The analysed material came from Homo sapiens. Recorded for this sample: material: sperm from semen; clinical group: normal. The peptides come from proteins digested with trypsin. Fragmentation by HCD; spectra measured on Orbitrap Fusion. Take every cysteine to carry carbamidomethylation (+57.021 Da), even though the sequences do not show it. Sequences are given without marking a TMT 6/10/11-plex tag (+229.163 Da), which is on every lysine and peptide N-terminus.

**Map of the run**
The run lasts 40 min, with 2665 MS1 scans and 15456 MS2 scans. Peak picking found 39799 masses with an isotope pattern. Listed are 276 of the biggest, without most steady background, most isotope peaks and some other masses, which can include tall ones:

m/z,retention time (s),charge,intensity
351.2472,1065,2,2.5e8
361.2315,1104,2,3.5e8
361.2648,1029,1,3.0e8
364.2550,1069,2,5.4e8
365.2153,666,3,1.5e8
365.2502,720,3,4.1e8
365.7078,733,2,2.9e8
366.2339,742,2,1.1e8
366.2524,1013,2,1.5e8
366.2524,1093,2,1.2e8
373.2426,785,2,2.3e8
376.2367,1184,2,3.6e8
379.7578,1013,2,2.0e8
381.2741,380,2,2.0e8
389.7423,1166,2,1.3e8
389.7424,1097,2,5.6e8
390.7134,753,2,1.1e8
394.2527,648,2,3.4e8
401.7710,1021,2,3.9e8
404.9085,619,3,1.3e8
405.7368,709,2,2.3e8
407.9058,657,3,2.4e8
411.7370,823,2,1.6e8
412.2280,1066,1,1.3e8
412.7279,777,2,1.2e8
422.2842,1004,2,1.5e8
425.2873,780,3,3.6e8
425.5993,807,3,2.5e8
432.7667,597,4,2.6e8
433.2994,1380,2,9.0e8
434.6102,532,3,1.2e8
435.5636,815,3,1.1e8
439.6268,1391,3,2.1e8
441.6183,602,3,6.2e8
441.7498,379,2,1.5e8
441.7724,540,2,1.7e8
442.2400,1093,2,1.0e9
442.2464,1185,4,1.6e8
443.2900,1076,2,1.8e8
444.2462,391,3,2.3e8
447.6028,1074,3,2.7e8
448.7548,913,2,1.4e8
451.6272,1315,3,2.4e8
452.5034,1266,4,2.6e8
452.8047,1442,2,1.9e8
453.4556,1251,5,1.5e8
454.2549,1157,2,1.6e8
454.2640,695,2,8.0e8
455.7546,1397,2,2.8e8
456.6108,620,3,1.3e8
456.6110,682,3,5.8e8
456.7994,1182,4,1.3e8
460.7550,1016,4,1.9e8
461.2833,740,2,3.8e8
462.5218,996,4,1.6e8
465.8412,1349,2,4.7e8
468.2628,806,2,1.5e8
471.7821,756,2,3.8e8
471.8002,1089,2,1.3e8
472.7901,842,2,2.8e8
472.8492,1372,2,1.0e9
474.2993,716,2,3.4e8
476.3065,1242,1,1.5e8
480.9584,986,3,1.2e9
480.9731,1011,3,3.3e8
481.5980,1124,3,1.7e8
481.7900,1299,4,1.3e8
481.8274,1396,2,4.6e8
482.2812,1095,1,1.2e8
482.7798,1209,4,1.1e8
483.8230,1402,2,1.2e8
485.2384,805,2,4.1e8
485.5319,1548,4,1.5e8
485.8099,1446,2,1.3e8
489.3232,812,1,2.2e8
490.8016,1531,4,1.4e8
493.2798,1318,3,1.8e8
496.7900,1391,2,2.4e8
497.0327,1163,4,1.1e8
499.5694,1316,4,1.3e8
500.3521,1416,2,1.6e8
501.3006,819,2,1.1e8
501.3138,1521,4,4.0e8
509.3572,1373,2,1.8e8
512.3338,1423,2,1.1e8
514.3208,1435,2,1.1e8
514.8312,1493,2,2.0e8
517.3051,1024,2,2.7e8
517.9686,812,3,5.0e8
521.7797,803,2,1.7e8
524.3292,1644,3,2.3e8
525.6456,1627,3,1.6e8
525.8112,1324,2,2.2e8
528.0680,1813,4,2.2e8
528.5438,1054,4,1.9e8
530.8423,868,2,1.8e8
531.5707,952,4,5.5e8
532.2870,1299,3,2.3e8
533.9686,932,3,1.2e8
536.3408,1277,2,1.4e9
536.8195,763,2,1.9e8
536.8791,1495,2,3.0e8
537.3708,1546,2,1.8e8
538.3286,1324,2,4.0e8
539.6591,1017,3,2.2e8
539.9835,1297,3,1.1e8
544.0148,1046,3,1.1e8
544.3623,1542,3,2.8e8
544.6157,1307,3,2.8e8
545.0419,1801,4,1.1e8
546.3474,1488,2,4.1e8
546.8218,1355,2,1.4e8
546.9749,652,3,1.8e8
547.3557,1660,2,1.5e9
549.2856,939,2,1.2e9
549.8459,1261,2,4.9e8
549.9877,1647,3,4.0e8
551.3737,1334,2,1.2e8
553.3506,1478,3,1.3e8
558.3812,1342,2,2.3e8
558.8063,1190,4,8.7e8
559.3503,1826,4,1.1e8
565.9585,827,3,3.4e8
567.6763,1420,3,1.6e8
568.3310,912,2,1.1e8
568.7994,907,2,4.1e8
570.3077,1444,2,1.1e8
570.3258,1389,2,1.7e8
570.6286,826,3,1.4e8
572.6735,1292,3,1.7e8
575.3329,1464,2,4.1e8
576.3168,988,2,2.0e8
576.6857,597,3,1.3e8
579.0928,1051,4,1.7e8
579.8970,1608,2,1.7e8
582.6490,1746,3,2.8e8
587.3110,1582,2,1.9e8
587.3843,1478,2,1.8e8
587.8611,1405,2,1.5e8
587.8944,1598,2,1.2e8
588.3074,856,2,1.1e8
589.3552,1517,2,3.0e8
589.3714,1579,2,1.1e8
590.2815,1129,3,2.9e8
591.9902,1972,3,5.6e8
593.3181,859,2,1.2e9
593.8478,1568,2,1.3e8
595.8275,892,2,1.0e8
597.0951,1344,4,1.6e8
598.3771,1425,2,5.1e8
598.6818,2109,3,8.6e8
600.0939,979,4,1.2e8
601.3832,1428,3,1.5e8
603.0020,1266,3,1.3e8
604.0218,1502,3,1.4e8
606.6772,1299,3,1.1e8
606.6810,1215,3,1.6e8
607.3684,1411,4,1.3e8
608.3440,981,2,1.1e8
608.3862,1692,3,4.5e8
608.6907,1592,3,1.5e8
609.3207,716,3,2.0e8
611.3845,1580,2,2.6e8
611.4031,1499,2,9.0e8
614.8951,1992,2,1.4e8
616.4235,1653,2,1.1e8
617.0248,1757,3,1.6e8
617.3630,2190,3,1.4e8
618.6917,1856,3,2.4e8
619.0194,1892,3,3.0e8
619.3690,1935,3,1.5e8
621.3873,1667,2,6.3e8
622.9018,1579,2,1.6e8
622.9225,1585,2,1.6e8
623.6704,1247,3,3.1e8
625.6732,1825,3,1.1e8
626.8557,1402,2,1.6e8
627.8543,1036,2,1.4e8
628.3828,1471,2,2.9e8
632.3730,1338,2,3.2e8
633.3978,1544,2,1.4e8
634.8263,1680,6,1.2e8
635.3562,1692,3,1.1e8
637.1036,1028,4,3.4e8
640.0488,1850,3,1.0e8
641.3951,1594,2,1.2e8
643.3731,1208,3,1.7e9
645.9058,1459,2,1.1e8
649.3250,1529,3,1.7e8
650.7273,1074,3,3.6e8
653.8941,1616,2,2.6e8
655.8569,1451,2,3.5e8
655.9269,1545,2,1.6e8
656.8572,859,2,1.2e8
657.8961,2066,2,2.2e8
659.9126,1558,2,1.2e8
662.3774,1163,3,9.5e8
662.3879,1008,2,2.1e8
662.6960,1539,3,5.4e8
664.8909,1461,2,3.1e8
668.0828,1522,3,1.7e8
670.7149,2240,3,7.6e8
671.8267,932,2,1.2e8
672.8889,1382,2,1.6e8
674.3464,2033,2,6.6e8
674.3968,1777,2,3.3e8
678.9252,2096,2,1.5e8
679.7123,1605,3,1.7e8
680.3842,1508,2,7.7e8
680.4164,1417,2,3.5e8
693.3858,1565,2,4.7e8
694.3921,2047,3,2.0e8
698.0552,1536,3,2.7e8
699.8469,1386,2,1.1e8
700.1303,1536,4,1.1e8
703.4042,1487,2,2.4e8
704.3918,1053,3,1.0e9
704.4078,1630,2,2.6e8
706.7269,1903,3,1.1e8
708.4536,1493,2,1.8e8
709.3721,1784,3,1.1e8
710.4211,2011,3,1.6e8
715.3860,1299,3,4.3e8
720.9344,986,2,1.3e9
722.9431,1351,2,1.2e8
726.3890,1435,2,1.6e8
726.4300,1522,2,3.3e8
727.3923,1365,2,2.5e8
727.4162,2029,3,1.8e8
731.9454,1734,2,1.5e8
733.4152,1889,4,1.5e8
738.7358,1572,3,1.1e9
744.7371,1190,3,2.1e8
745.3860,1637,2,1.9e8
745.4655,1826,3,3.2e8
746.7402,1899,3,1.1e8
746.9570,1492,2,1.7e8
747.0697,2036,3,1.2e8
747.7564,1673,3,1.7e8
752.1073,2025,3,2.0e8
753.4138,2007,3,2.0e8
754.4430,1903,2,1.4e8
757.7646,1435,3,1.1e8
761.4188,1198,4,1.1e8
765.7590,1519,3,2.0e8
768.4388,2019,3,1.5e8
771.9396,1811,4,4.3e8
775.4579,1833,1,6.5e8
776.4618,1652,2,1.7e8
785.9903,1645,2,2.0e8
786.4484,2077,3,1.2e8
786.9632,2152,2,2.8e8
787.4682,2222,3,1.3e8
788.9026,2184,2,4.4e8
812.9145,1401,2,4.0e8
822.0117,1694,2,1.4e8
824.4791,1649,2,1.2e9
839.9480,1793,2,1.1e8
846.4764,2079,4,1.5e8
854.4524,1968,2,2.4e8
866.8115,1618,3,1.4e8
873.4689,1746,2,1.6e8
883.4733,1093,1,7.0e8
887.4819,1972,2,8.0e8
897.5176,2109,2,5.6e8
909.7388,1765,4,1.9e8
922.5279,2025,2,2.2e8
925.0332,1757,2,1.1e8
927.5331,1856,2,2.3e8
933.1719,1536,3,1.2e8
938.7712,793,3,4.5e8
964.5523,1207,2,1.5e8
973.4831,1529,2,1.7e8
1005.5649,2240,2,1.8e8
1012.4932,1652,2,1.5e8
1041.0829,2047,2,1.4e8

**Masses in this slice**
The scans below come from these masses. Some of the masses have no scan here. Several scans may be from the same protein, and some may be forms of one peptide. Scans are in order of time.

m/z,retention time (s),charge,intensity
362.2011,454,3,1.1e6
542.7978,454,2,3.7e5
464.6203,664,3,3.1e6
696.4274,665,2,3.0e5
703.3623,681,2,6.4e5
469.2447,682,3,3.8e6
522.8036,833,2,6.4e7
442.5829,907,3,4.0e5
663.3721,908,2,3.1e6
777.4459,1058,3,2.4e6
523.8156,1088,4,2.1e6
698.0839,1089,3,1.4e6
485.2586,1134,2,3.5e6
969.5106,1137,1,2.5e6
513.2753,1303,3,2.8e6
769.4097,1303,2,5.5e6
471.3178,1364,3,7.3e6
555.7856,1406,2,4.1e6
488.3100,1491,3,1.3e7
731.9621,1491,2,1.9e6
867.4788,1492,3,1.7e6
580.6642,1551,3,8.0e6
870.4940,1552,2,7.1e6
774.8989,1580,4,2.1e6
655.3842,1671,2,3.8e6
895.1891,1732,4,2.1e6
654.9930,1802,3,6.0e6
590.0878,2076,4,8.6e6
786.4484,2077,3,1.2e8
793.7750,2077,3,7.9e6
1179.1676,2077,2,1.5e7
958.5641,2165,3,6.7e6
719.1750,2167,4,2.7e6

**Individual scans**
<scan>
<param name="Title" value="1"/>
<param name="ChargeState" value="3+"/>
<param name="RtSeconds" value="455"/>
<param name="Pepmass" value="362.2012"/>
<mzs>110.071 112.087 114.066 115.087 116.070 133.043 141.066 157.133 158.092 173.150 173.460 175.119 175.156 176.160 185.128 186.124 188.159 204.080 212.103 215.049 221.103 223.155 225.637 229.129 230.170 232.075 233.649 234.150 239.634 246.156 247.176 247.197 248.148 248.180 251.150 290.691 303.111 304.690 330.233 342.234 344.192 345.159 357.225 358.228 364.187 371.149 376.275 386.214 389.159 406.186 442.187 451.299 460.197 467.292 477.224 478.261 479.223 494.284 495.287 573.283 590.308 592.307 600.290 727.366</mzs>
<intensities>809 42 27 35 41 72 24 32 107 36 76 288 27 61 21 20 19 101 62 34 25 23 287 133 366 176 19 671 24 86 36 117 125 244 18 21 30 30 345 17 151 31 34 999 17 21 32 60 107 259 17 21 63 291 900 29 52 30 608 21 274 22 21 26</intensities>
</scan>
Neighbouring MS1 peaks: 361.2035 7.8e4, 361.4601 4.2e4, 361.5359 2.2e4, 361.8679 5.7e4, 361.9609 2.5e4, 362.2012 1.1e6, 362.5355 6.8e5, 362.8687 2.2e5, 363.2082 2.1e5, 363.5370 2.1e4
Best match: QHLACAR
P(correct): 99%
Runners-up: none close
From: NF-kappa-B inhibitor epsilon (NFKBIE, O00221)
Peak annotations:
* 110.07 = Imm-H
* 112.09 = Imm-R-NH3
* 133.04 = Imm-C(cam)
* 157.13 = internal LA-CO
* 158.09 = y1-NH3
* 175.12 = y1
* 185.13 = internal LA
* 204.08 = internal AC-CO
* 223.16 = internal HL-CO
* 229.13 = y2-NH3
* 230.17 = tag ion
* 232.08 = internal AC
* 239.63 = b2-NH3++
* 246.16 = y2
* 248.15 = b2++
* 251.15 = internal HL
* 303.11 = internal ACA
* 304.69 = b3++
* 330.23 = a1
* 345.16 = internal LAC
* 358.23 = b1
* 364.19 = y6++
* 389.16 = y3-NH3
* 406.19 = y3
* 460.20 = y4-NH3
* 467.29 = a2
* 477.22 = y4
* 478.26 = b2-NH3
* 495.29 = b2
* 573.28 = y5-NH3
* 590.31 = y5
* 727.37 = y6

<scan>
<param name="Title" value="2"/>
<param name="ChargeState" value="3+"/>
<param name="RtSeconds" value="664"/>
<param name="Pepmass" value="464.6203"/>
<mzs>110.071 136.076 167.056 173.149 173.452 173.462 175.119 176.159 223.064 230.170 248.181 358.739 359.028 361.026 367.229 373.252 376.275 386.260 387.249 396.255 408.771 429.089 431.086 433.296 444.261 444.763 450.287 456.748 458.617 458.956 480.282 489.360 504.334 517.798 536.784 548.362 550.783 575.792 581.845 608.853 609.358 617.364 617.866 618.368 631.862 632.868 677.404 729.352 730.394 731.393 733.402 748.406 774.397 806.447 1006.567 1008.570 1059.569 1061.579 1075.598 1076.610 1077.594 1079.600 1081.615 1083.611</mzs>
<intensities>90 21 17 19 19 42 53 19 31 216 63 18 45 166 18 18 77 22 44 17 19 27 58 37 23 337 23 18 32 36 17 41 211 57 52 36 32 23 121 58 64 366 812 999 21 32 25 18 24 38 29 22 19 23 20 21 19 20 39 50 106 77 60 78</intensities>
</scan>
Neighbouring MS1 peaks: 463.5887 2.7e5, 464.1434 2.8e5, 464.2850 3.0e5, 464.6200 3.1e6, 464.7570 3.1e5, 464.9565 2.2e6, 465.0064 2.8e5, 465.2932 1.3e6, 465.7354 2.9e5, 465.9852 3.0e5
Best match: GKEDAGK
P(correct): 99%
Runners-up: none close
From: Protein RER1 (RER1, O15258)
Peak annotations:
* 230.17 = tag ion
* 376.28 = y1
* 387.25 = b3++
* 433.30 = y2
* 444.76 = b4++
* 458.62 = p-H2O+++
* 458.96 = p-H2O+++ 13C
* 480.28 = b5++
* 504.33 = y3
* 730.39 = y5-H2O
* 748.41 = y5

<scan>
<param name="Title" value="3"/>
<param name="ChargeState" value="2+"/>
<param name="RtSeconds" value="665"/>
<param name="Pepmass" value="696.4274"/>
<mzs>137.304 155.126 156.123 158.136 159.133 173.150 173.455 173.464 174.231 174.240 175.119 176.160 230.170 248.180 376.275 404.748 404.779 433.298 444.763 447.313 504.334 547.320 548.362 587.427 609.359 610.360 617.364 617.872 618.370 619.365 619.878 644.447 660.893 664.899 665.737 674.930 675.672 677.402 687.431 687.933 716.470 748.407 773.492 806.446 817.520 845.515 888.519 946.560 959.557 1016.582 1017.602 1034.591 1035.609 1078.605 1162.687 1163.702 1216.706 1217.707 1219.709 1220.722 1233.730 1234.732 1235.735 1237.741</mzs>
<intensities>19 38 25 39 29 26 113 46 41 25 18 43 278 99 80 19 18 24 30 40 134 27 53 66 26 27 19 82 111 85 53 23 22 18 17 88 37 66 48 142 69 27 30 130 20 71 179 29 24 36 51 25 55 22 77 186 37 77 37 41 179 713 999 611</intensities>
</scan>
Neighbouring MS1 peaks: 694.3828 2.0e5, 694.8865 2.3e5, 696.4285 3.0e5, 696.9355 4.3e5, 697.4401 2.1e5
The same neutral mass as scan 2, at another charge and at about the same time. Recurring here: that scan's b4++, y1, y2, y3 and y5.
Best match: GKEDAGK
P(correct): 90%
Runners-up: none close
From: Protein RER1 (RER1, O15258)
Peak annotations:
* 230.17 = tag ion
* 376.28 = y1
* 433.30 = y2
* 444.76 = b4++
* 504.33 = y3
* 619.37 = y4
* 644.45 = b2
* 687.43 = p-H2O++
* 748.41 = y5
* 773.49 = b3
* 888.52 = b4
* 959.56 = b5
* 1016.58 = b6

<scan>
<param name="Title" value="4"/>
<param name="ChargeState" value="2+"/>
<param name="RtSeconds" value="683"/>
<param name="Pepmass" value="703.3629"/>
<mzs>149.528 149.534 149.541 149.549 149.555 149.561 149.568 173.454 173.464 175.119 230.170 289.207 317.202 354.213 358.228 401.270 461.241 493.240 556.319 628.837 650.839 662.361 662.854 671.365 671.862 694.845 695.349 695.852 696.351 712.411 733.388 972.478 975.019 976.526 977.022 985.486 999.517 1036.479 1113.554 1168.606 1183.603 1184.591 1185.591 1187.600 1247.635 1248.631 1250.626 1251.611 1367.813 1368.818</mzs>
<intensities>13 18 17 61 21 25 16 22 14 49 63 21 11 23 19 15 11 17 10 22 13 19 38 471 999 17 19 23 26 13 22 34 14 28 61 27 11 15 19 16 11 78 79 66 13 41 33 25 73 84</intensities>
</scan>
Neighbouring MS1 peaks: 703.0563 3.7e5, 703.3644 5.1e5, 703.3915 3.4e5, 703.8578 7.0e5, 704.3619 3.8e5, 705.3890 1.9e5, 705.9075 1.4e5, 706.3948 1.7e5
Best match: SM(ox)QNHAAVFR
P(correct): 90%
Runners-up: none close
From: Succinate dehydrogenase [ubiquinone] flavoprotein subunit, mitochondrial (SDHA, P31040)
Peak annotations:
* 175.12 = y1
* 230.17 = tag ion
* 289.21 = a1
* 317.20 = b1
* 493.24 = b7++
* 671.37 = p-CH4SO++
* 694.85 = p-NH3++
* 695.35 = p-NH3++ 13C
* 695.85 = p-NH3++ 13C2
* 696.35 = p-NH3++ 13C3
* 985.49 = b7

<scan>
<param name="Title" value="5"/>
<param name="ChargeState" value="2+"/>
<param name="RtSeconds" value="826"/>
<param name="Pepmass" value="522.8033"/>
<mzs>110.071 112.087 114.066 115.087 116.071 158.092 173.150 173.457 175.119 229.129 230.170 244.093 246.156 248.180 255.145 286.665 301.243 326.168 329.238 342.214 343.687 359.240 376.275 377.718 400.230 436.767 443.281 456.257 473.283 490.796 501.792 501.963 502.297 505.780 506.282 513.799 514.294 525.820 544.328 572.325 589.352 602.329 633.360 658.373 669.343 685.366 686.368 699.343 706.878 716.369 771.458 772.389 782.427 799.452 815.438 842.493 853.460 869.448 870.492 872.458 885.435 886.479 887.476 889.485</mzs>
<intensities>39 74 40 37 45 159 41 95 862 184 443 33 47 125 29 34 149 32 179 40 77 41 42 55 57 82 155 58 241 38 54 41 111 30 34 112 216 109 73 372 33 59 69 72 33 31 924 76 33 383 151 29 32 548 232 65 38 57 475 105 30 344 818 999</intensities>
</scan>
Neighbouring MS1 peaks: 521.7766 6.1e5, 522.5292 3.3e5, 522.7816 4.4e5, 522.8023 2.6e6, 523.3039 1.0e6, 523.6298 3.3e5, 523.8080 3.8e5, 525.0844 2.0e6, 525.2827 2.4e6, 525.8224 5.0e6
Best match: VNENLAR
P(correct): 99%
Runners-up: none close
From: Microtubule nucleation factor SSNA1 (SSNA1, O43805)
Peak annotations:
* 112.09 = Imm-R-NH3
* 158.09 = y1-NH3
* 175.12 = y1
* 229.13 = y2-NH3
* 230.17 = tag ion
* 244.09 = internal NE
* 246.16 = y2
* 301.24 = a1
* 329.24 = b1
* 342.21 = y3-NH3
* 359.24 = y3
* 443.28 = b2
* 456.26 = y4-NH3
* 473.28 = y4
* 513.80 = p-H2O++
* 514.29 = p-NH3++
* 544.33 = a3
* 572.33 = b3
* 602.33 = y5
* 658.37 = a4
* 669.34 = b4-NH3
* 686.37 = b4
* 699.34 = y6-NH3
* 716.37 = y6
* 771.46 = a5
* 782.43 = b5-NH3
* 799.45 = b5
* 842.49 = a6
* 853.46 = b6-NH3
* 870.49 = b6

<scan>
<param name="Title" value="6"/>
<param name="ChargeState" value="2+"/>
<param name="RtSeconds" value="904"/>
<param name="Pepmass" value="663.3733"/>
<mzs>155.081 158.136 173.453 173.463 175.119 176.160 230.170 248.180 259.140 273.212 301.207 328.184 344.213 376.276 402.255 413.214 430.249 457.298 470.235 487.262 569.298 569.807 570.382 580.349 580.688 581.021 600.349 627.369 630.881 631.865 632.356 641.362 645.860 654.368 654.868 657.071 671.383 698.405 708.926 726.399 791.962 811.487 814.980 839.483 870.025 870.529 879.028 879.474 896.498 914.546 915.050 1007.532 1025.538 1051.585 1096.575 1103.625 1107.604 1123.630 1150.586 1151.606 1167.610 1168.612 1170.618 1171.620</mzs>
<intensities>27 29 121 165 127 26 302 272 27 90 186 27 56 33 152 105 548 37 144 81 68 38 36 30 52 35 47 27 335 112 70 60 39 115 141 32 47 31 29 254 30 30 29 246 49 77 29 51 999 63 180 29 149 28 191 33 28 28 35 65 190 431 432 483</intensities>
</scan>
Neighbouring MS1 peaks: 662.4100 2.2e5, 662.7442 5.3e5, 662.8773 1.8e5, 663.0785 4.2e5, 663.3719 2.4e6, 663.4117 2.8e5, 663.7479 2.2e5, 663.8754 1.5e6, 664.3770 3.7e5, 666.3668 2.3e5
Best match: AEPQALGPGTR
P(correct): 99%
Runners-up: none close
From: Uncharacterized protein C2orf81 (C2orf81, A6NN90)
Peak annotations:
* 155.08 = internal GP
* 175.12 = y1
* 230.17 = tag ion
* 259.14 = y2-NH3
* 273.21 = a1
* 301.21 = b1
* 402.26 = a2
* 413.21 = y4-NH3
* 430.25 = b2
* 470.24 = y5-NH3
* 487.26 = y5
* 600.35 = y6
* 654.37 = p-H2O++
* 654.87 = p-H2O++ 13C
* 671.38 = y7
* 698.41 = a5
* 726.40 = b5
* 811.49 = a6
* 839.48 = b6
* 879.47 = b7-NH3
* 896.50 = b7
* 1007.53 = y10-H2O
* 1025.54 = y10

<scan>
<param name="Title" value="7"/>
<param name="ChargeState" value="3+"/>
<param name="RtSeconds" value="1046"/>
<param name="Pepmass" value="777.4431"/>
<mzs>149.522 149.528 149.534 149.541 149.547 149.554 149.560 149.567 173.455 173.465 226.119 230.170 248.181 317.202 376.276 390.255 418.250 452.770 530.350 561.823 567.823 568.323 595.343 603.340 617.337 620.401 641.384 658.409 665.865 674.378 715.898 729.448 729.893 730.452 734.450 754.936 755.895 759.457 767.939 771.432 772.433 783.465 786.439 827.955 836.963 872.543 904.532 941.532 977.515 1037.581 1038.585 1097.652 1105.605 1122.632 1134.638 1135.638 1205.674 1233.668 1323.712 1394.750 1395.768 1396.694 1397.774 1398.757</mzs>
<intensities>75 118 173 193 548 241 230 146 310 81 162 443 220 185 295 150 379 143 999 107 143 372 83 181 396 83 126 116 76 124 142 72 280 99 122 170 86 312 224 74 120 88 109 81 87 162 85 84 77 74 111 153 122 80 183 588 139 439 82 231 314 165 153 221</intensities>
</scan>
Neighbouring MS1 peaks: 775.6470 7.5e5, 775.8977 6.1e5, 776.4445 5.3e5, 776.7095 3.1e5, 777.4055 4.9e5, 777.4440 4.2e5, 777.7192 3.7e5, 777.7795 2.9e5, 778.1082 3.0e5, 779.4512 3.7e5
Best match: KMADSGGQPQLTQPGK
P(correct): 99%
Runners-up: none close
From: Protein NDRG2 (NDRG2, Q9UN36)
Peak annotations:
* 230.17 = tag ion
* 376.28 = y1
* 452.77 = b4++
* 530.35 = y3
* 617.34 = b8++
* 641.38 = y4-NH3
* 658.41 = y4
* 665.87 = b9++
* 729.89 = b10++
* 759.46 = y5
* 771.43 = p-H2O+++
* 786.44 = b11++
* 827.96 = b12-H2O++
* 836.96 = b12++
* 872.54 = y6
* 904.53 = b4
* 1097.65 = y8
* 1105.61 = b7
* 1205.67 = a8
* 1233.67 = b8

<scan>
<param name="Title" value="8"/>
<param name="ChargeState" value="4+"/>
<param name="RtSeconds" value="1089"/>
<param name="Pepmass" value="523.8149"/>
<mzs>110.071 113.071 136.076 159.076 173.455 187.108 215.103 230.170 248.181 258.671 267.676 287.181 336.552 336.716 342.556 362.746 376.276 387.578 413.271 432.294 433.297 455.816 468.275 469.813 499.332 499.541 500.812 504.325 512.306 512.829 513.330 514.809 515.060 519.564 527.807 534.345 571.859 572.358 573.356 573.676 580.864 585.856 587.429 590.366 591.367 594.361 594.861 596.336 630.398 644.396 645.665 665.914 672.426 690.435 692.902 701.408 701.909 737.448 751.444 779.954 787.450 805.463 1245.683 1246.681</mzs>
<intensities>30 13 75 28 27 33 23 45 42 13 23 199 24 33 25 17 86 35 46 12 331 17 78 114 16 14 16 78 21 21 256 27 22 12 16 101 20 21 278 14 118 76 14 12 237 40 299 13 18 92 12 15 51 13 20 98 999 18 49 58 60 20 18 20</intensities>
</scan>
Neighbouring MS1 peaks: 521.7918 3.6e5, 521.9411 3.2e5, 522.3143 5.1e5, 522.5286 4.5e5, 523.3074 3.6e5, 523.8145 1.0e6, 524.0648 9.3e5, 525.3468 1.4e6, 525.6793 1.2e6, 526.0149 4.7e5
Best match: KHTLSYVDVGTGK
P(correct): 99%
Runners-up: none close
From: Succinate dehydrogenase [ubiquinone] flavoprotein subunit, mitochondrial (SDHA, P31040)
Peak annotations:
* 110.07 = Imm-H
* 136.08 = Imm-Y
* 159.08 = internal GT
* 187.11 = internal VD-CO
* 215.10 = internal VD
* 230.17 = tag ion
* 258.67 = y3-H2O++
* 267.68 = y3++
* 287.18 = y4-H2O++
* 336.72 = y5-H2O++
* 342.56 = b5+++
* 362.75 = b2++
* 376.28 = y1
* 413.27 = b3++
* 433.30 = y2
* 468.28 = b8+++
* 469.81 = b4++
* 504.33 = b5-H2O++
* 513.33 = b5++
* 534.35 = y3
* 573.36 = y4-H2O
* 585.86 = b6-H2O++
* 587.43 = b1
* 591.37 = y4
* 594.86 = b6++
* 644.40 = b7++
* 672.43 = y5-H2O
* 690.44 = y5
* 692.90 = b8-H2O++
* 701.91 = b8++
* 751.44 = b9++
* 779.95 = b10++
* 787.45 = y6-H2O
* 805.46 = y6

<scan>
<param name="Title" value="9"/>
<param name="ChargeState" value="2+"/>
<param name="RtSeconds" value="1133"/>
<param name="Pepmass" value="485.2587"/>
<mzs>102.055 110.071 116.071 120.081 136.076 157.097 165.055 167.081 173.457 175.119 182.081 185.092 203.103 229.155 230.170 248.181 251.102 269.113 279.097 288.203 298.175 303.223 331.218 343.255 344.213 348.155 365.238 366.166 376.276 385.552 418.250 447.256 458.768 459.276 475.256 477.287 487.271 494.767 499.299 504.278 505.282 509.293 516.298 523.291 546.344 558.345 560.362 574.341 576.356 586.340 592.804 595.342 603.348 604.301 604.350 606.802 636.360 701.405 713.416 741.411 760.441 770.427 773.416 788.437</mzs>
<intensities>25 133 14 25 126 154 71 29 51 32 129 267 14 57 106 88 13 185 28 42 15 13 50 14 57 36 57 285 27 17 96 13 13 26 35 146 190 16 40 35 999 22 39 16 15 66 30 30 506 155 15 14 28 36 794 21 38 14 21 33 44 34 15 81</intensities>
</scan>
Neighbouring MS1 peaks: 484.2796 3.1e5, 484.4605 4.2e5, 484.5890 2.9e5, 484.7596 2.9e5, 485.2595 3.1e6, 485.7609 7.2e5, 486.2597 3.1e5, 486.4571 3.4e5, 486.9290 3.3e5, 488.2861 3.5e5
Best match: TSSVPSY
P(correct): 99%
Runners-up: none close
From: Cilia-and flagella-associated protein 96 (CFAP96, A7E2U8)
Peak annotations:
* 136.08 = Imm-Y
* 157.10 = internal PS-CO
* 167.08 = internal PS-H2O
* 182.08 = y1
* 185.09 = internal PS
* 230.17 = tag ion
* 251.10 = y2-H2O
* 269.11 = y2
* 303.22 = a1
* 331.22 = b1
* 348.16 = y3-H2O
* 366.17 = y3
* 418.25 = b2
* 477.29 = a3
* 487.27 = b3-H2O
* 505.28 = b3
* 576.36 = a4
* 586.34 = b4-H2O
* 604.35 = b4
* 701.41 = b5
* 760.44 = a6
* 770.43 = b6-H2O
* 788.44 = b6

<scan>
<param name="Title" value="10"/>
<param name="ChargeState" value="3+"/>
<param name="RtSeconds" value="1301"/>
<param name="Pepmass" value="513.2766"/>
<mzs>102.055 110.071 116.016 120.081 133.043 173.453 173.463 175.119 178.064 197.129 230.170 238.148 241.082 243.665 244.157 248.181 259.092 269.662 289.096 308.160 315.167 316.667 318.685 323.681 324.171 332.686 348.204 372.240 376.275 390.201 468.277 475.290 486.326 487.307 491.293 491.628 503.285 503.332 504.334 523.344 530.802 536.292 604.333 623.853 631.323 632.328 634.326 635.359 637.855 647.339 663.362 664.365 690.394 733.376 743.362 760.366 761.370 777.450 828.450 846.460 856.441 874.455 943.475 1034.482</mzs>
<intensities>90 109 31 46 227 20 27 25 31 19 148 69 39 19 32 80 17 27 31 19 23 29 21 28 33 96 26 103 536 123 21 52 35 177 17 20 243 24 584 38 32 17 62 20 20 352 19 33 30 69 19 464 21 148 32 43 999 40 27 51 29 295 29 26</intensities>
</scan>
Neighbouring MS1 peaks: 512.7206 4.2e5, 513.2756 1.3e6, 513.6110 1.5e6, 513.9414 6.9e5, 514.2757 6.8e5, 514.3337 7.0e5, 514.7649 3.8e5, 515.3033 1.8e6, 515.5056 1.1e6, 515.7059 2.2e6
Best match: CIEELCQK
P(correct): 99%
Runners-up: none close
From: Microtubule nucleation factor SSNA1 (SSNA1, O43805)
Peak annotations:
* 102.06 = Imm-E
* 133.04 = Imm-C(cam)
* 230.17 = tag ion
* 241.08 = internal EE-H2O
* 244.16 = y2-NH3++
* 259.09 = internal EE
* 289.10 = internal CQ
* 324.17 = y3-NH3++
* 332.69 = y3++
* 376.28 = y1
* 390.20 = b1
* 475.29 = a2
* 486.33 = y2-H2O
* 487.31 = y2-NH3
* 503.29 = b2
* 504.33 = y2
* 604.33 = a3
* 632.33 = b3
* 647.34 = y3-NH3
* 664.37 = y3
* 733.38 = a4
* 743.36 = b4-H2O
* 761.37 = b4
* 777.45 = y4
* 846.46 = a5
* 856.44 = b5-H2O
* 874.46 = b5
* 1034.48 = b6

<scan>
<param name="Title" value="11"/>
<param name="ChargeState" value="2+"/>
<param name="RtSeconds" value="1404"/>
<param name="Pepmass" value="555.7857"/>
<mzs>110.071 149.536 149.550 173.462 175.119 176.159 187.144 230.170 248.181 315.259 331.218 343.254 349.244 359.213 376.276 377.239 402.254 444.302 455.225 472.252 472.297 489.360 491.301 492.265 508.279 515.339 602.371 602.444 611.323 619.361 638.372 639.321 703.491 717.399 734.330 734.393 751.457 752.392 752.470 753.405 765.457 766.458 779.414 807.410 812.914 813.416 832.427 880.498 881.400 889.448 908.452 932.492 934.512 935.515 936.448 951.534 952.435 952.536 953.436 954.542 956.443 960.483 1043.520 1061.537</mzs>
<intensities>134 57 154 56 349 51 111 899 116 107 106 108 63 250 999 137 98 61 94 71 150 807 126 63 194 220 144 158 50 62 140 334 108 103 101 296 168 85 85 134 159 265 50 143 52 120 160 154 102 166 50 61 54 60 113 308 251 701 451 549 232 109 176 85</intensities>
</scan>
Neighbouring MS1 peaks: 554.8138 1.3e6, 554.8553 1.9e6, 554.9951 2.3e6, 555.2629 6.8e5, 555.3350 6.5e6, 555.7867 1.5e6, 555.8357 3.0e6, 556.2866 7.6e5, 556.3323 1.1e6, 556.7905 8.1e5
Best match: FMMPAER
P(correct): 90%
Runners-up: none close
From: Bifunctional peptidase and (3S)-lysyl hydroxylase JMJD7 (JMJD7, P0C870) (or a close relative)
Peak annotations:
* 175.12 = y1
* 230.17 = tag ion
* 349.24 = a1
* 377.24 = b1
* 455.23 = y4-NH3
* 472.25 = y4
* 508.28 = b2
* 611.32 = a3
* 639.32 = b3
* 734.33 = y6
* 779.41 = a5
* 807.41 = b5
* 908.45 = a6
* 936.45 = b6

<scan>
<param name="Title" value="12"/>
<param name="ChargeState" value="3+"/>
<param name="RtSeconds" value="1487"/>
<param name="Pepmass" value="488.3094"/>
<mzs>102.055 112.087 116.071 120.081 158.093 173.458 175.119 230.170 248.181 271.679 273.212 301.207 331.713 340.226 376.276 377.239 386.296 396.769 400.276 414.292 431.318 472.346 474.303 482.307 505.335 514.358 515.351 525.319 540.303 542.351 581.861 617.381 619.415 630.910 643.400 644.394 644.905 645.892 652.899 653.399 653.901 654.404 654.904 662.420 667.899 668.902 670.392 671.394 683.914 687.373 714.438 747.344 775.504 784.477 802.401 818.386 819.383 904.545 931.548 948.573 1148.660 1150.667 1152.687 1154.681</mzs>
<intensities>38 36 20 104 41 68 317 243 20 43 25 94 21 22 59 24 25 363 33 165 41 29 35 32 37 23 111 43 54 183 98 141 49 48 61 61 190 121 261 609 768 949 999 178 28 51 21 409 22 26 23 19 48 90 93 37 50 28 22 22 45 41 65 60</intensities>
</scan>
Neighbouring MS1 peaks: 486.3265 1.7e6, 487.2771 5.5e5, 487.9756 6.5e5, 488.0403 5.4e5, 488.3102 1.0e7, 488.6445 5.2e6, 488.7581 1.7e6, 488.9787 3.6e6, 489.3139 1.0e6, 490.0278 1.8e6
Best match: AIQELRFK
P(correct): 70%
Runners-up: none close
Peak annotations:
* 102.06 = Imm-E
* 112.09 = Imm-R-NH3
* 120.08 = Imm-F
* 230.17 = tag ion
* 273.21 = a1
* 301.21 = b1
* 331.71 = y3-NH3++
* 340.23 = y3++
* 376.28 = y1
* 386.30 = a2
* 396.77 = y4++
* 414.29 = b2
* 482.31 = p-H2O+++
* 505.34 = y2-H2O
* 514.36 = a3
* 525.32 = y6++
* 542.35 = b3
* 581.86 = y7++
* 643.40 = a4
* 662.42 = y3-NH3
* 671.39 = b4
* 775.50 = y4-NH3
* 784.48 = b5
* 904.55 = y5-NH3

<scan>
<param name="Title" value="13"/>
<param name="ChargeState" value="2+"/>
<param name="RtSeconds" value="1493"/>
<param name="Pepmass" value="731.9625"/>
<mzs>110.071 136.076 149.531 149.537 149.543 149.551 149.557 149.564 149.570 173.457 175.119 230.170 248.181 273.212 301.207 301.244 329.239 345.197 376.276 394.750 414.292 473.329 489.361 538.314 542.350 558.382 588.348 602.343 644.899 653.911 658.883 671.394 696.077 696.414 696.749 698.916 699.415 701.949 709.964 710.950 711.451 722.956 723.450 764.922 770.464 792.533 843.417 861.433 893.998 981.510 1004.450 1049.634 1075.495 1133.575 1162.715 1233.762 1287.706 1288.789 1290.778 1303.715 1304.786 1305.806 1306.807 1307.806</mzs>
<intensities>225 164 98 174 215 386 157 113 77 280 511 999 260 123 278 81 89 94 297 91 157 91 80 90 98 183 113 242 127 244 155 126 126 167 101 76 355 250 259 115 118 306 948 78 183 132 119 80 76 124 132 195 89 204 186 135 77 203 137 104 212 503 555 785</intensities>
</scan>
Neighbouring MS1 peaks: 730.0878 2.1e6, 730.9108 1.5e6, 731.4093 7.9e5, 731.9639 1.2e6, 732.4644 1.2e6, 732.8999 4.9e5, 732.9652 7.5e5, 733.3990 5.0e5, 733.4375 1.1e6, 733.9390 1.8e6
Best match: AIQERLFK
P(correct): 95%
Runners-up: none close
From: Anillin (ANLN, Q9NQW6)
Peak annotations:
* 230.17 = tag ion
* 273.21 = a1
* 301.21 = b1
* 376.28 = y1
* 414.29 = b2
* 542.35 = b3
* 671.39 = b4
* 722.96 = p-H2O++
* 723.45 = p-NH3++
* 792.53 = y4
* 1049.63 = y6
* 1162.72 = y7

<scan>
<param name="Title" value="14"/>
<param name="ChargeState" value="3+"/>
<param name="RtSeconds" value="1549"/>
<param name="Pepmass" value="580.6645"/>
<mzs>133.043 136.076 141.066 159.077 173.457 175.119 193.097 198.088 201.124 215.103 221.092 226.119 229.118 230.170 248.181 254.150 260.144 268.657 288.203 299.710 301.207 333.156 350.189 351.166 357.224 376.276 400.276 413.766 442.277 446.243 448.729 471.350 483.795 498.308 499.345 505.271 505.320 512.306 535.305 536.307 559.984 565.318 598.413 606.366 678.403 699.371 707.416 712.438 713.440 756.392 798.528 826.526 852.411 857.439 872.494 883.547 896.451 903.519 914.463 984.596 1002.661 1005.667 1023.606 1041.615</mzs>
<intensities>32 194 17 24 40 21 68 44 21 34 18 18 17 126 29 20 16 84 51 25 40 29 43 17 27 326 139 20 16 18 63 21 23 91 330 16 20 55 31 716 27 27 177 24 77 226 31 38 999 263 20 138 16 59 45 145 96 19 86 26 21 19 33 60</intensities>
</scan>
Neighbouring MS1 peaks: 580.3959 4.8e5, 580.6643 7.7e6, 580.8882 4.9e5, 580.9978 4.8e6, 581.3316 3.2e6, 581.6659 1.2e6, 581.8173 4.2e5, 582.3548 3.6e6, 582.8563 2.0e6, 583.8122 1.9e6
Best match: AVVVDLGTGYCK
P(correct): 99%
Runners-up: none close
From: Actin-like protein 7A (ACTL7A, Q9Y615)
Peak annotations:
* 133.04 = Imm-C(cam)
* 136.08 = Imm-Y
* 141.07 = internal GT-H2O
* 159.08 = internal GT
* 193.10 = internal GY-CO
* 201.12 = internal DL-CO
* 215.10 = internal VD
* 221.09 = internal GY
* 229.12 = internal DL
* 230.17 = tag ion
* 260.14 = y2-NH3++
* 268.66 = y2++
* 301.21 = b1
* 350.19 = y3++
* 376.28 = y1
* 400.28 = b2
* 448.73 = y6-H2O++
* 471.35 = a3
* 499.35 = b3
* 505.27 = y7-H2O++
* 536.31 = y2
* 598.41 = b4
* 699.37 = y3
* 713.44 = b5
* 756.39 = y4
* 798.53 = a6
* 826.53 = b6
* 857.44 = y5
* 883.55 = b7
* 896.45 = y6-H2O
* 914.46 = y6
* 984.60 = b8
* 1023.61 = b9-H2O
* 1041.62 = b9

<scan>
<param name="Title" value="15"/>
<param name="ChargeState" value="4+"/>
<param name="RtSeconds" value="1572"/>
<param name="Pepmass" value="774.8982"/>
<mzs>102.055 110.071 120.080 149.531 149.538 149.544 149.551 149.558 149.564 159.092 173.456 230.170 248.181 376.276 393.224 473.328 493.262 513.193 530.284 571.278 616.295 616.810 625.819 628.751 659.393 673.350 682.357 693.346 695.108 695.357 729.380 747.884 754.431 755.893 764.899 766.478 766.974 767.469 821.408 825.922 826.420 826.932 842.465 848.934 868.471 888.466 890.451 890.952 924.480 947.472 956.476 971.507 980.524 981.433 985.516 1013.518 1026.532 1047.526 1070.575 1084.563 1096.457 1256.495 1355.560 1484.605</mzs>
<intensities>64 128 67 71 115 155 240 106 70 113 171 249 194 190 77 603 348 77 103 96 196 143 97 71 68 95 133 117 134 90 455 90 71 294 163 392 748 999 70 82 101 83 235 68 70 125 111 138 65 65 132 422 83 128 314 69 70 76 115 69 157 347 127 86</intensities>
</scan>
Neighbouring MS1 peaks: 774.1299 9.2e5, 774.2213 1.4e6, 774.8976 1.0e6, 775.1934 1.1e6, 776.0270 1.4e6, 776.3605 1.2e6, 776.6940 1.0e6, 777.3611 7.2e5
Best match: FNGGGHINHSIFWTNLSPN(deam)GGGEPK
P(correct): 85%
Runners-up: none close
From: Superoxide dismutase [Mn], mitochondrial (SOD2, P04179)
Peak annotations:
* 102.06 = Imm-E
* 110.07 = Imm-H
* 120.08 = Imm-F
* 159.09 = Imm-W
* 230.17 = tag ion
* 376.28 = y1
* 473.33 = y2
* 493.26 = y8++
* 513.19 = internal PN(deam)GGGE
* 616.81 = b10-H2O++
* 625.82 = b10++
* 659.39 = y4
* 673.35 = b11-H2O++
* 682.36 = b11++
* 755.89 = b12++
* 848.93 = b13++
* 888.47 = y7
* 890.45 = b14-H2O++
* 890.95 = b14-H2O++ 13C
* 947.47 = b15-H2O++
* 956.48 = b15++
* 985.52 = y8
* 1026.53 = b8
* 1047.53 = b17-H2O++

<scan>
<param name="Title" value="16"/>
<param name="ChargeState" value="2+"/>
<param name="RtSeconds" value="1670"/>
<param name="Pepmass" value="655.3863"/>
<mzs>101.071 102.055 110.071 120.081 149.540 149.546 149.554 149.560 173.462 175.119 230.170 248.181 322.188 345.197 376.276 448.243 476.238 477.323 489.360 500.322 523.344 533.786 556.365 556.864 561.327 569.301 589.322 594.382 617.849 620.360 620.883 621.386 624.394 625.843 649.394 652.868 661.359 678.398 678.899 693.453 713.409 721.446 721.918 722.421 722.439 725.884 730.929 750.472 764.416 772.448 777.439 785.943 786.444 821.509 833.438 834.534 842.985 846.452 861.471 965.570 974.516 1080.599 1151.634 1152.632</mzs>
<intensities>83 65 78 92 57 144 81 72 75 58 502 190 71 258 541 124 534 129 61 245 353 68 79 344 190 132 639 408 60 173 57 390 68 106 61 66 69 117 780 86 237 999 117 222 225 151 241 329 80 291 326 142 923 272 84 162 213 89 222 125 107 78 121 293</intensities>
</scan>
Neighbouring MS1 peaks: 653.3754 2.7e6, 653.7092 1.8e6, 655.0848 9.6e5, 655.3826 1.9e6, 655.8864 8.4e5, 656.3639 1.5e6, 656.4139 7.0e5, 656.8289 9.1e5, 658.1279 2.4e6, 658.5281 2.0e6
Best match: DMLPFTK
P(correct): 99%
Runners-up: none close
From: WD repeat-containing protein 64 (WDR64, B1ANS9)
Peak annotations:
* 120.08 = Imm-F
* 230.17 = tag ion
* 345.20 = b1
* 376.28 = y1
* 448.24 = a2
* 476.24 = b2
* 477.32 = y2
* 561.33 = a3
* 589.32 = b3
* 624.39 = y3
* 721.45 = y4
* 833.44 = b5
* 834.53 = y5
* 965.57 = y6

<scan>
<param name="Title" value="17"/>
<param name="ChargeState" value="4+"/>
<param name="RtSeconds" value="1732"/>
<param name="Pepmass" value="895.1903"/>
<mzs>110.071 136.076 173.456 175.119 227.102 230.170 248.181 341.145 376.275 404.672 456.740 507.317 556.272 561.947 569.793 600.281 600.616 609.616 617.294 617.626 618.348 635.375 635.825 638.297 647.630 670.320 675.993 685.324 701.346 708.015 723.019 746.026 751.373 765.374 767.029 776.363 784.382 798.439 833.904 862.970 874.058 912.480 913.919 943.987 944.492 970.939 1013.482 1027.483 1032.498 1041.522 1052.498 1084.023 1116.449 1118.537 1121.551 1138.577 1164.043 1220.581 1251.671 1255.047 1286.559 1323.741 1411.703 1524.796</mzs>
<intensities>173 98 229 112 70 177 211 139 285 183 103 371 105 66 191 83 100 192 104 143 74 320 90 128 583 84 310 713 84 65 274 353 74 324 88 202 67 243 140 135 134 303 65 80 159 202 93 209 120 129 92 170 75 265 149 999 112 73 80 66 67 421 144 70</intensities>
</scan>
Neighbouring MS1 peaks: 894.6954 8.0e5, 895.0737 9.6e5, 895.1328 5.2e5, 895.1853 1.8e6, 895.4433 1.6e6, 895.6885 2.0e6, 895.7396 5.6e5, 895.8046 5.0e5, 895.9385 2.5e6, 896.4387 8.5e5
Best match: NARPEDLMNMQHCNLLCLPENYQMK
P(correct): 98%
Runners-up: none close
From: N-alpha-acetyltransferase 10 (NAA10, P41227)
Peak annotations:
* 110.07 = Imm-H
* 136.08 = Imm-Y
* 227.10 = internal PE
* 230.17 = tag ion
* 341.15 = internal PEN
* 376.28 = y1
* 456.74 = b6++
* 507.32 = y2
* 556.27 = b12+++
* 569.79 = y7++
* 609.62 = b13+++
* 618.35 = y3-NH3
* 635.38 = y3
* 635.83 = b9++
* 647.63 = b14+++
* 685.32 = b15+++
* 701.35 = b10++
* 723.02 = b16+++
* 765.37 = b11++
* 776.36 = b17+++
* 798.44 = y4
* 833.90 = b12++
* 912.48 = b6
* 913.92 = b13++
* 970.94 = b14++
* 1027.48 = b15++
* 1041.52 = y6
* 1084.02 = b16++
* 1121.55 = y7-NH3
* 1138.58 = y7
* 1164.04 = b17++
* 1220.58 = b18++
* 1251.67 = y8
* 1411.70 = y9

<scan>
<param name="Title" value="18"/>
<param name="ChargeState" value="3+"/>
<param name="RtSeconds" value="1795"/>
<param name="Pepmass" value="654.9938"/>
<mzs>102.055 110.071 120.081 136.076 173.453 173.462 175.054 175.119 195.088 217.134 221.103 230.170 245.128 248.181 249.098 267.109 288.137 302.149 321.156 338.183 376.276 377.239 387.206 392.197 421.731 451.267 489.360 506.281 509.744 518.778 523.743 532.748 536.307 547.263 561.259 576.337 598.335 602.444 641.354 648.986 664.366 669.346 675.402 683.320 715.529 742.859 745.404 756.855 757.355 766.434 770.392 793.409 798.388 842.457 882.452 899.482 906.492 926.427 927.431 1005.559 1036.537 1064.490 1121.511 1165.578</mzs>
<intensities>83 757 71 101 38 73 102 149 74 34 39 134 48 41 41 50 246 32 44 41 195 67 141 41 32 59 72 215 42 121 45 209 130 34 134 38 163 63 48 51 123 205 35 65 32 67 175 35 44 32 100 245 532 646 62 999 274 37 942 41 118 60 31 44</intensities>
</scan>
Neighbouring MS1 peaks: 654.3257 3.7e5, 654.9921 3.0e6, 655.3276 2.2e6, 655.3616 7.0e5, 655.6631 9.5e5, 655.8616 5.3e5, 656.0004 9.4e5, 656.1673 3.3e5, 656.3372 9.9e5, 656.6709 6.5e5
Best match: FEYEEHGPFFLYR
P(correct): 99%
Runners-up: none close
From: Actin-like protein 7A (ACTL7A, Q9Y615)
Peak annotations:
* 102.06 = Imm-E
* 110.07 = Imm-H
* 120.08 = Imm-F
* 136.08 = Imm-Y
* 175.12 = y1
* 195.09 = internal HG
* 217.13 = internal PF-CO
* 230.17 = tag ion
* 245.13 = internal PF
* 249.10 = internal EH-H2O
* 267.11 = internal EH
* 302.15 = internal GPF
* 321.16 = y2-NH3
* 338.18 = y2
* 377.24 = b1
* 392.20 = internal PFF
* 421.73 = y6++
* 451.27 = y3
* 506.28 = b2
* 523.74 = b6-H2O++
* 532.75 = b6++
* 561.26 = b7++
* 598.34 = y4
* 641.35 = a3
* 648.99 = p-H2O+++
* 669.35 = b3
* 683.32 = b9++
* 745.40 = y5
* 756.86 = b10++
* 757.36 = b10++ 13C
* 770.39 = a4
* 798.39 = b4
* 842.46 = y6
* 882.45 = y7-NH3
* 899.48 = y7
* 927.43 = b5
* 1036.54 = y8
* 1064.49 = b6
* 1121.51 = b7
* 1165.58 = y9

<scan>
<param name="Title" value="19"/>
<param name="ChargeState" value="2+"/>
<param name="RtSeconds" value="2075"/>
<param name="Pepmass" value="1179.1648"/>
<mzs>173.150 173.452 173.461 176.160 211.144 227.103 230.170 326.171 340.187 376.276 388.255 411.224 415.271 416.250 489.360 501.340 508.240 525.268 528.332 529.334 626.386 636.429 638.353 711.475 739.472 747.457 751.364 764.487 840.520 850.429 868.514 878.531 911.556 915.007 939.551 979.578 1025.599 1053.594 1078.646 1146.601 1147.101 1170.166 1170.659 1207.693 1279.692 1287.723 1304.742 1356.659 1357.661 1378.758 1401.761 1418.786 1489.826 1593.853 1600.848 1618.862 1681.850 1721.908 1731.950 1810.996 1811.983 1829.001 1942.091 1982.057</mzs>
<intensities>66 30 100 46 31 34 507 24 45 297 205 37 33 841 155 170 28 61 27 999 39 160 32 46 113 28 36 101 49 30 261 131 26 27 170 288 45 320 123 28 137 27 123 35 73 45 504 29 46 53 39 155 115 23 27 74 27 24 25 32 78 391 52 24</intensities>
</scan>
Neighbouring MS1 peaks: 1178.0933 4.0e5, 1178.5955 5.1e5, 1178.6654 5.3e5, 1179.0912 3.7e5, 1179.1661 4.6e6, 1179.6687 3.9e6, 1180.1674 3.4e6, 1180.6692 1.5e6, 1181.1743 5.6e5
Best match: WLPLEANPEVTNQFLK
P(correct): 99%
Runners-up: none close
From: Ubiquitin carboxyl-terminal hydrolase isozyme L3 (UCHL3, P15374)
Peak annotations:
* 211.14 = internal LP
* 227.10 = internal PE
* 230.17 = tag ion
* 326.17 = internal PEV
* 340.19 = internal PLE
* 376.28 = y1
* 388.26 = a1
* 411.22 = internal PLEA
* 416.25 = b1
* 489.36 = y2
* 501.34 = a2
* 525.27 = internal PLEAN
* 529.33 = b2
* 626.39 = b3
* 636.43 = y3
* 711.48 = a4
* 739.47 = b4
* 747.46 = y4-NH3
* 764.49 = y4
* 840.52 = a5
* 868.51 = b5
* 878.53 = y5
* 911.56 = a6
* 915.01 = y14++
* 939.55 = b6
* 979.58 = y6
* 1025.60 = a7
* 1053.59 = b7
* 1078.65 = y7
* 1170.17 = p-H2O++
* 1170.66 = p-NH3++
* 1207.69 = y8
* 1279.69 = b9
* 1287.72 = y9-NH3
* 1304.74 = y9
* 1378.76 = b10
* 1401.76 = y10-NH3
* 1418.79 = y10
* 1489.83 = y11
* 1593.85 = b12
* 1600.85 = y12-H2O
* 1618.86 = y12
* 1721.91 = b13
* 1731.95 = y13
* 1811.00 = y14-H2O
* 1811.98 = y14-NH3
* 1829.00 = y14
* 1942.09 = y15
* 1982.06 = b15

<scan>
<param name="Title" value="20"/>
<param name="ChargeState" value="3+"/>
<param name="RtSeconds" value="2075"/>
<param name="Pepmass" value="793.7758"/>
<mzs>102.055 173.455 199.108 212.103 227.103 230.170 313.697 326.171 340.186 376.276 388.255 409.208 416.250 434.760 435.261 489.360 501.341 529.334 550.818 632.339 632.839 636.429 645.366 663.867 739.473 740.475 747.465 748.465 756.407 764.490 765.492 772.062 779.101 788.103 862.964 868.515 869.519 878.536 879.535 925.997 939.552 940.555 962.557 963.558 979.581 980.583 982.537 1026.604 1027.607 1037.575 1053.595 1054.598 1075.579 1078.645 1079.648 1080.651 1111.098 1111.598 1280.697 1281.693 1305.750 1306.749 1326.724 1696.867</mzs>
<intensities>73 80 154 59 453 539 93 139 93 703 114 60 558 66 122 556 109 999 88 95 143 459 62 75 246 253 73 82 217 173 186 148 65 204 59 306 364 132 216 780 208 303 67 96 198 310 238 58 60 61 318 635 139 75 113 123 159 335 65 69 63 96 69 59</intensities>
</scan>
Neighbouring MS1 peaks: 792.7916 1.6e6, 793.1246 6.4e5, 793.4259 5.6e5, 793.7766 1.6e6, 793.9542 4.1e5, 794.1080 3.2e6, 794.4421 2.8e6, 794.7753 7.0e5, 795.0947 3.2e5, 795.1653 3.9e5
Against scan 19, the neutral mass is about 21.99 Da heavier. The peaks in common include scan 19's b7, y1, y2, y3, y4, y5, y6 and y7. Shifted by that mass, divided by the ion's charge: that scan's y9 to 1326.72, y14++ to 926.00.
Best match: WLPLEANPEVTNQFLK, carrying a sodium ion in place of a proton (+21.982 Da) at an undetermined site
P(correct): 90%
Runners-up: none close
From: Ubiquitin carboxyl-terminal hydrolase isozyme L3 (UCHL3, P15374)
Peak annotations:
* 102.06 = Imm-E
* 212.10 = internal NP
* 230.17 = tag ion
* 340.19 = internal PLE
* 376.28 = y1
* 388.26 = a1
* 416.25 = b1
* 489.36 = y2
* 501.34 = a2
* 529.33 = b2
* 636.43 = y3
* 663.87 = y9++
* 739.47 = b4
* 747.47 = y4-NH3
* 756.41 = y11++
* 764.49 = y4
* 788.10 = p-NH3+++
* 868.52 = b5
* 878.54 = y5
* 926.00 = y14++
* 939.55 = b6
* 962.56 = y6-NH3
* 979.58 = y6
* 982.54 = y15++
* 1053.60 = b7
* 1078.65 = y7
* 1326.72 = y9

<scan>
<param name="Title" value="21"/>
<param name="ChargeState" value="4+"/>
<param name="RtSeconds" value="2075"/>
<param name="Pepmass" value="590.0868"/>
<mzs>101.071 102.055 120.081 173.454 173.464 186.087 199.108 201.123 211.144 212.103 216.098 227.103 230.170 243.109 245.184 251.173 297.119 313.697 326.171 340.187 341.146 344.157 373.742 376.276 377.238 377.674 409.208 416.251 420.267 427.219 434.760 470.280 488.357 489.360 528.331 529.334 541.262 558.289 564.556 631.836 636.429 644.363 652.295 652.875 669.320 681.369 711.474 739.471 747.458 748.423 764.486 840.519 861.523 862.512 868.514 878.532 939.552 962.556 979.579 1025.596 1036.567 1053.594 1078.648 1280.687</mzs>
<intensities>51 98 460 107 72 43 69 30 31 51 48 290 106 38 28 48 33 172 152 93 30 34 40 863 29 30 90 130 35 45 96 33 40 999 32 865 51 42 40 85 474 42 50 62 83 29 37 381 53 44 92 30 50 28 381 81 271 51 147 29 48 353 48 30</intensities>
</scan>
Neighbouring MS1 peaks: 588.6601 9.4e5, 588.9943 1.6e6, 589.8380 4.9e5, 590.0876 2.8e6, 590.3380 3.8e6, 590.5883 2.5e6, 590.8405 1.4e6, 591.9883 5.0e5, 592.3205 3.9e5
Same neutral mass as scan 19, in a different charge state and at about the same time. Recurring here: that scan's b7, y1, y2, y3, y4, y5, y6 and y7.
Best match: WLPLEANPEVTNQFLK
P(correct): 99%
Runners-up: none close
From: Ubiquitin carboxyl-terminal hydrolase isozyme L3 (UCHL3, P15374)
Peak annotations:
* 101.07 = Imm-Q
* 102.06 = Imm-E
* 120.08 = Imm-F
* 186.09 = internal AN
* 199.11 = internal PE-CO
* 201.12 = internal VT
* 211.14 = internal LP
* 212.10 = internal NP
* 216.10 = internal TN
* 227.10 = internal PE
* 230.17 = tag ion
* 243.11 = internal NQ
* 245.18 = y2++
* 326.17 = internal PEV
* 340.19 = internal PLE
* 341.15 = internal NPE
* 344.16 = internal TNQ
* 376.28 = y1
* 416.25 = b1
* 427.22 = internal PEVT
* 489.36 = y2
* 529.33 = b2
* 541.26 = internal PEVTN
* 636.43 = y3
* 644.36 = y9-NH3++
* 652.88 = y9++
* 669.32 = internal PEVTNQ
* 711.47 = a4
* 739.47 = b4
* 747.46 = y4-NH3
* 764.49 = y4
* 840.52 = a5
* 868.51 = b5
* 878.53 = y5
* 939.55 = b6
* 962.56 = y6-NH3
* 979.58 = y6
* 1025.60 = a7
* 1036.57 = b7-NH3
* 1053.59 = b7
* 1078.65 = y7

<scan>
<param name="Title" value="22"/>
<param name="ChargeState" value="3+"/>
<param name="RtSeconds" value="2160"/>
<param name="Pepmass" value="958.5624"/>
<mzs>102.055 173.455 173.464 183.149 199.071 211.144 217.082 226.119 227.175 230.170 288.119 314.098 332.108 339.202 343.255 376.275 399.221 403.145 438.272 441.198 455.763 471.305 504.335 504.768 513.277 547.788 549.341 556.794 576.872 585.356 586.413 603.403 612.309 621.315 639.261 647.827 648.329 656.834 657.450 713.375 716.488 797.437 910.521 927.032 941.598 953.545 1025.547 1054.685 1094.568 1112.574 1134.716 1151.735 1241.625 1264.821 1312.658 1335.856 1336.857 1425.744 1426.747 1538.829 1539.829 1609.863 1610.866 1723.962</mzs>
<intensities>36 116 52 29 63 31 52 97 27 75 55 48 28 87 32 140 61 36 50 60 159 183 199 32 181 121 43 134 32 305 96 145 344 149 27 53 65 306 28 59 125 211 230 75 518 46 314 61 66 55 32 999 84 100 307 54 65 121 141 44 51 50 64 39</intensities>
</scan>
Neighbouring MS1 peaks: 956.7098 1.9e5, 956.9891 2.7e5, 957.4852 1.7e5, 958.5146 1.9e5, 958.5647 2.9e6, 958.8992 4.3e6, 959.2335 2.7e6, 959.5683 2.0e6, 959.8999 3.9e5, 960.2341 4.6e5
Best match: LQNPDLDSEALLALPLPQLVQK
P(correct): 99%
Runners-up: none close
From: Fatty-acid amide hydrolase 1 (FAAH, O00519)
Peak annotations:
* 102.06 = Imm-E
* 183.15 = internal LP-CO
* 199.07 = internal SE-H2O
* 211.14 = internal LP
* 217.08 = internal SE
* 226.12 = internal PQ
* 227.18 = internal LL
* 230.17 = tag ion
* 288.12 = internal SEA
* 314.10 = internal DSE-H2O
* 332.11 = internal DSE
* 339.20 = internal LPQ
* 343.26 = b1
* 376.28 = y1
* 403.15 = internal DSEA
* 438.27 = internal PQLV
* 441.20 = internal PDLD
* 504.34 = y2
* 549.34 = internal PLPQL
* 585.36 = b3
* 603.40 = y3
* 716.49 = y4
* 797.44 = b5
* 910.52 = b6
* 941.60 = y6
* 1025.55 = b7
* 1054.69 = y7
* 1094.57 = b8-H2O
* 1112.57 = b8
* 1134.72 = y8-NH3
* 1151.74 = y8
* 1241.63 = b9
* 1264.82 = y9
* 1312.66 = b10
* 1335.86 = y10
* 1336.86 = y10 13C
* 1425.74 = b11
* 1426.75 = b11 13C
* 1538.83 = b12
* 1539.83 = b12 13C
* 1609.86 = b13
* 1610.87 = b13 13C

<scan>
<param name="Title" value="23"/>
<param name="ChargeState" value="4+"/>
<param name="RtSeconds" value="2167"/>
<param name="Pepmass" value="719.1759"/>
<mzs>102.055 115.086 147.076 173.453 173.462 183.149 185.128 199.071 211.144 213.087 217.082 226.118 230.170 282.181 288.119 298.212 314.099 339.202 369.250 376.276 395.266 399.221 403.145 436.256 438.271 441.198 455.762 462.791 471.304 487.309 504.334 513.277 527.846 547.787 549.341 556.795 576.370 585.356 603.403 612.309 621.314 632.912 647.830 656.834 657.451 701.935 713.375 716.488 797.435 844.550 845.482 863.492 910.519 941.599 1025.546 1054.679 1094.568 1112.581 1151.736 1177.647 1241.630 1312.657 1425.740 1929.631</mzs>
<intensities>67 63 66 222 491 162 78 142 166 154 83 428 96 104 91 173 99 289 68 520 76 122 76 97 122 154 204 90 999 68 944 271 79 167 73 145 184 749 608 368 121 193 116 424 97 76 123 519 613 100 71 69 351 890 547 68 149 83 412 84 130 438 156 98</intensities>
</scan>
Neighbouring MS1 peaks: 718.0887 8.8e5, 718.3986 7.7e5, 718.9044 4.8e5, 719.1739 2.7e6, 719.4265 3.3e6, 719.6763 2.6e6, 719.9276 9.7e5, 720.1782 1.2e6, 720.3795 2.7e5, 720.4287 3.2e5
Same neutral mass as scan 22, at another charge and at about the same time. Recurring here: that scan's b11, y1, y2, y3, y4, y6, y7 and y8.
Best match: LQNPDLDSEALLALPLPQLVQK
P(correct): 99%
Runners-up: none close
From: Fatty-acid amide hydrolase 1 (FAAH, O00519)
Peak annotations:
* 102.06 = Imm-E
* 183.15 = internal LP-CO
* 185.13 = internal AL
* 199.07 = internal SE-H2O
* 211.14 = internal LP
* 213.09 = internal PD
* 217.08 = internal SE
* 226.12 = internal PQ
* 230.17 = tag ion
* 282.18 = internal ALP
* 288.12 = internal SEA
* 298.21 = internal ALL
* 339.20 = internal LPQ
* 369.25 = internal ALLA
* 376.28 = y1
* 395.27 = internal LALP
* 403.15 = internal DSEA
* 436.26 = internal PLPQ
* 438.27 = internal PQLV
* 441.20 = internal PDLD
* 462.79 = y6-NH3++
* 487.31 = y2-NH3
* 504.33 = y2
* 527.85 = y7++
* 549.34 = internal PLPQL
* 576.37 = y8++
* 585.36 = b3
* 603.40 = y3
* 632.91 = y9++
* 716.49 = y4
* 797.44 = b5
* 844.55 = y5
* 910.52 = b6
* 941.60 = y6
* 1025.55 = b7
* 1054.68 = y7
* 1094.57 = b8-H2O
* 1112.58 = b8
* 1151.74 = y8
* 1241.63 = b9
* 1312.66 = b10
* 1425.74 = b11

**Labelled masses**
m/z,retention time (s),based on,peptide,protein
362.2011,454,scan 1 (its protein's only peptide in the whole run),QHLACAR,NFKBIE (rests on one peptide)
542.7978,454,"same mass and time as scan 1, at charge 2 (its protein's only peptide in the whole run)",QHLACAR,NFKBIE (rests on one peptide)
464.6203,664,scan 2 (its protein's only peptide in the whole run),GKEDAGK,RER1 (rests on one peptide)
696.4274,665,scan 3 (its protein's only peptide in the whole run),GKEDAGK,RER1 (rests on one peptide)
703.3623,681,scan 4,SM(ox)QNHAAVFR,SDHA
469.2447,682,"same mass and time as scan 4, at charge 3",SM(ox)QNHAAVFR,SDHA
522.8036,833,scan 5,VNENLAR,SSNA1
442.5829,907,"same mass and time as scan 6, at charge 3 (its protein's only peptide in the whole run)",AEPQALGPGTR,C2orf81 (rests on one peptide)
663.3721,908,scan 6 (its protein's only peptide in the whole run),AEPQALGPGTR,C2orf81 (rests on one peptide)
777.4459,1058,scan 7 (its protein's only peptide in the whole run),KMADSGGQPQLTQPGK,NDRG2 (rests on one peptide)
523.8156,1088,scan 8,KHTLSYVDVGTGK,SDHA
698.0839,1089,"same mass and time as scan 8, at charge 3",KHTLSYVDVGTGK,SDHA
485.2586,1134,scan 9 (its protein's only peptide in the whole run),TSSVPSY,CFAP96 (rests on one peptide)
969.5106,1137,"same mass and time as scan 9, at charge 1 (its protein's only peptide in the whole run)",TSSVPSY,CFAP96 (rests on one peptide)
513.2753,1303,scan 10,CIEELCQK,SSNA1
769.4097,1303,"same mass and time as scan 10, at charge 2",CIEELCQK,SSNA1
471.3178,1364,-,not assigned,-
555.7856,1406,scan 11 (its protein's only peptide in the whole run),FMMPAER,JMJD7 (or a close relative) (rests on one peptide)
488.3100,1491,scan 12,AIQELRFK (uncertain),-
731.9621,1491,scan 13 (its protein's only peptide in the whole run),AIQERLFK,ANLN (rests on one peptide)
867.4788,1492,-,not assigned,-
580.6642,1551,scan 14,AVVVDLGTGYCK,ACTL7A
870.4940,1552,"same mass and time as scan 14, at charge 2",AVVVDLGTGYCK,ACTL7A
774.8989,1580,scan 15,FNGGGHINHSIFWTNLSPN(deam)GGGEPK,SOD2
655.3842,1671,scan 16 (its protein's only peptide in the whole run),DMLPFTK,WDR64 (rests on one peptide)
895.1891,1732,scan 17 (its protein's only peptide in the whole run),NARPEDLMNMQHCNLLCLPENYQMK,NAA10 (rests on one peptide)
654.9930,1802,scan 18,FEYEEHGPFFLYR,ACTL7A
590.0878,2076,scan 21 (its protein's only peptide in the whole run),WLPLEANPEVTNQFLK,UCHL3 (rests on one peptide)
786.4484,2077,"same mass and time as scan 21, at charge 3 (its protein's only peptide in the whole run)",WLPLEANPEVTNQFLK,UCHL3 (rests on one peptide)
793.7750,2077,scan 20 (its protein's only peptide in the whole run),"WLPLEANPEVTNQFLK and a sodium ion in place of a proton (+21.982 Da), position not fixed by the fragments",UCHL3 (rests on one peptide)
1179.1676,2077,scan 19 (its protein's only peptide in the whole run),WLPLEANPEVTNQFLK,UCHL3 (rests on one peptide)
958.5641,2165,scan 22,LQNPDLDSEALLALPLPQLVQK,FAAH
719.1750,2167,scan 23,LQNPDLDSEALLALPLPQLVQK,FAAH

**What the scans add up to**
- Scans 4 and 8: 2 peptides of Succinate dehydrogenase [ubiquinone] flavoprotein subunit, mitochondrial (SDHA, P31040). These scans cover residues 518-527 and 624-636 of its 664 residues.
- Scans 5 and 10: 2 peptides of Microtubule nucleation factor SSNA1 (SSNA1, O43805). These scans cover residues 18-25 and 57-63 of its 119 residues.
- Scans 14 and 18: 2 peptides of Actin-like protein 7A (ACTL7A, Q9Y615). These scans cover residues 71-82 and 420-432 of its 435 residues.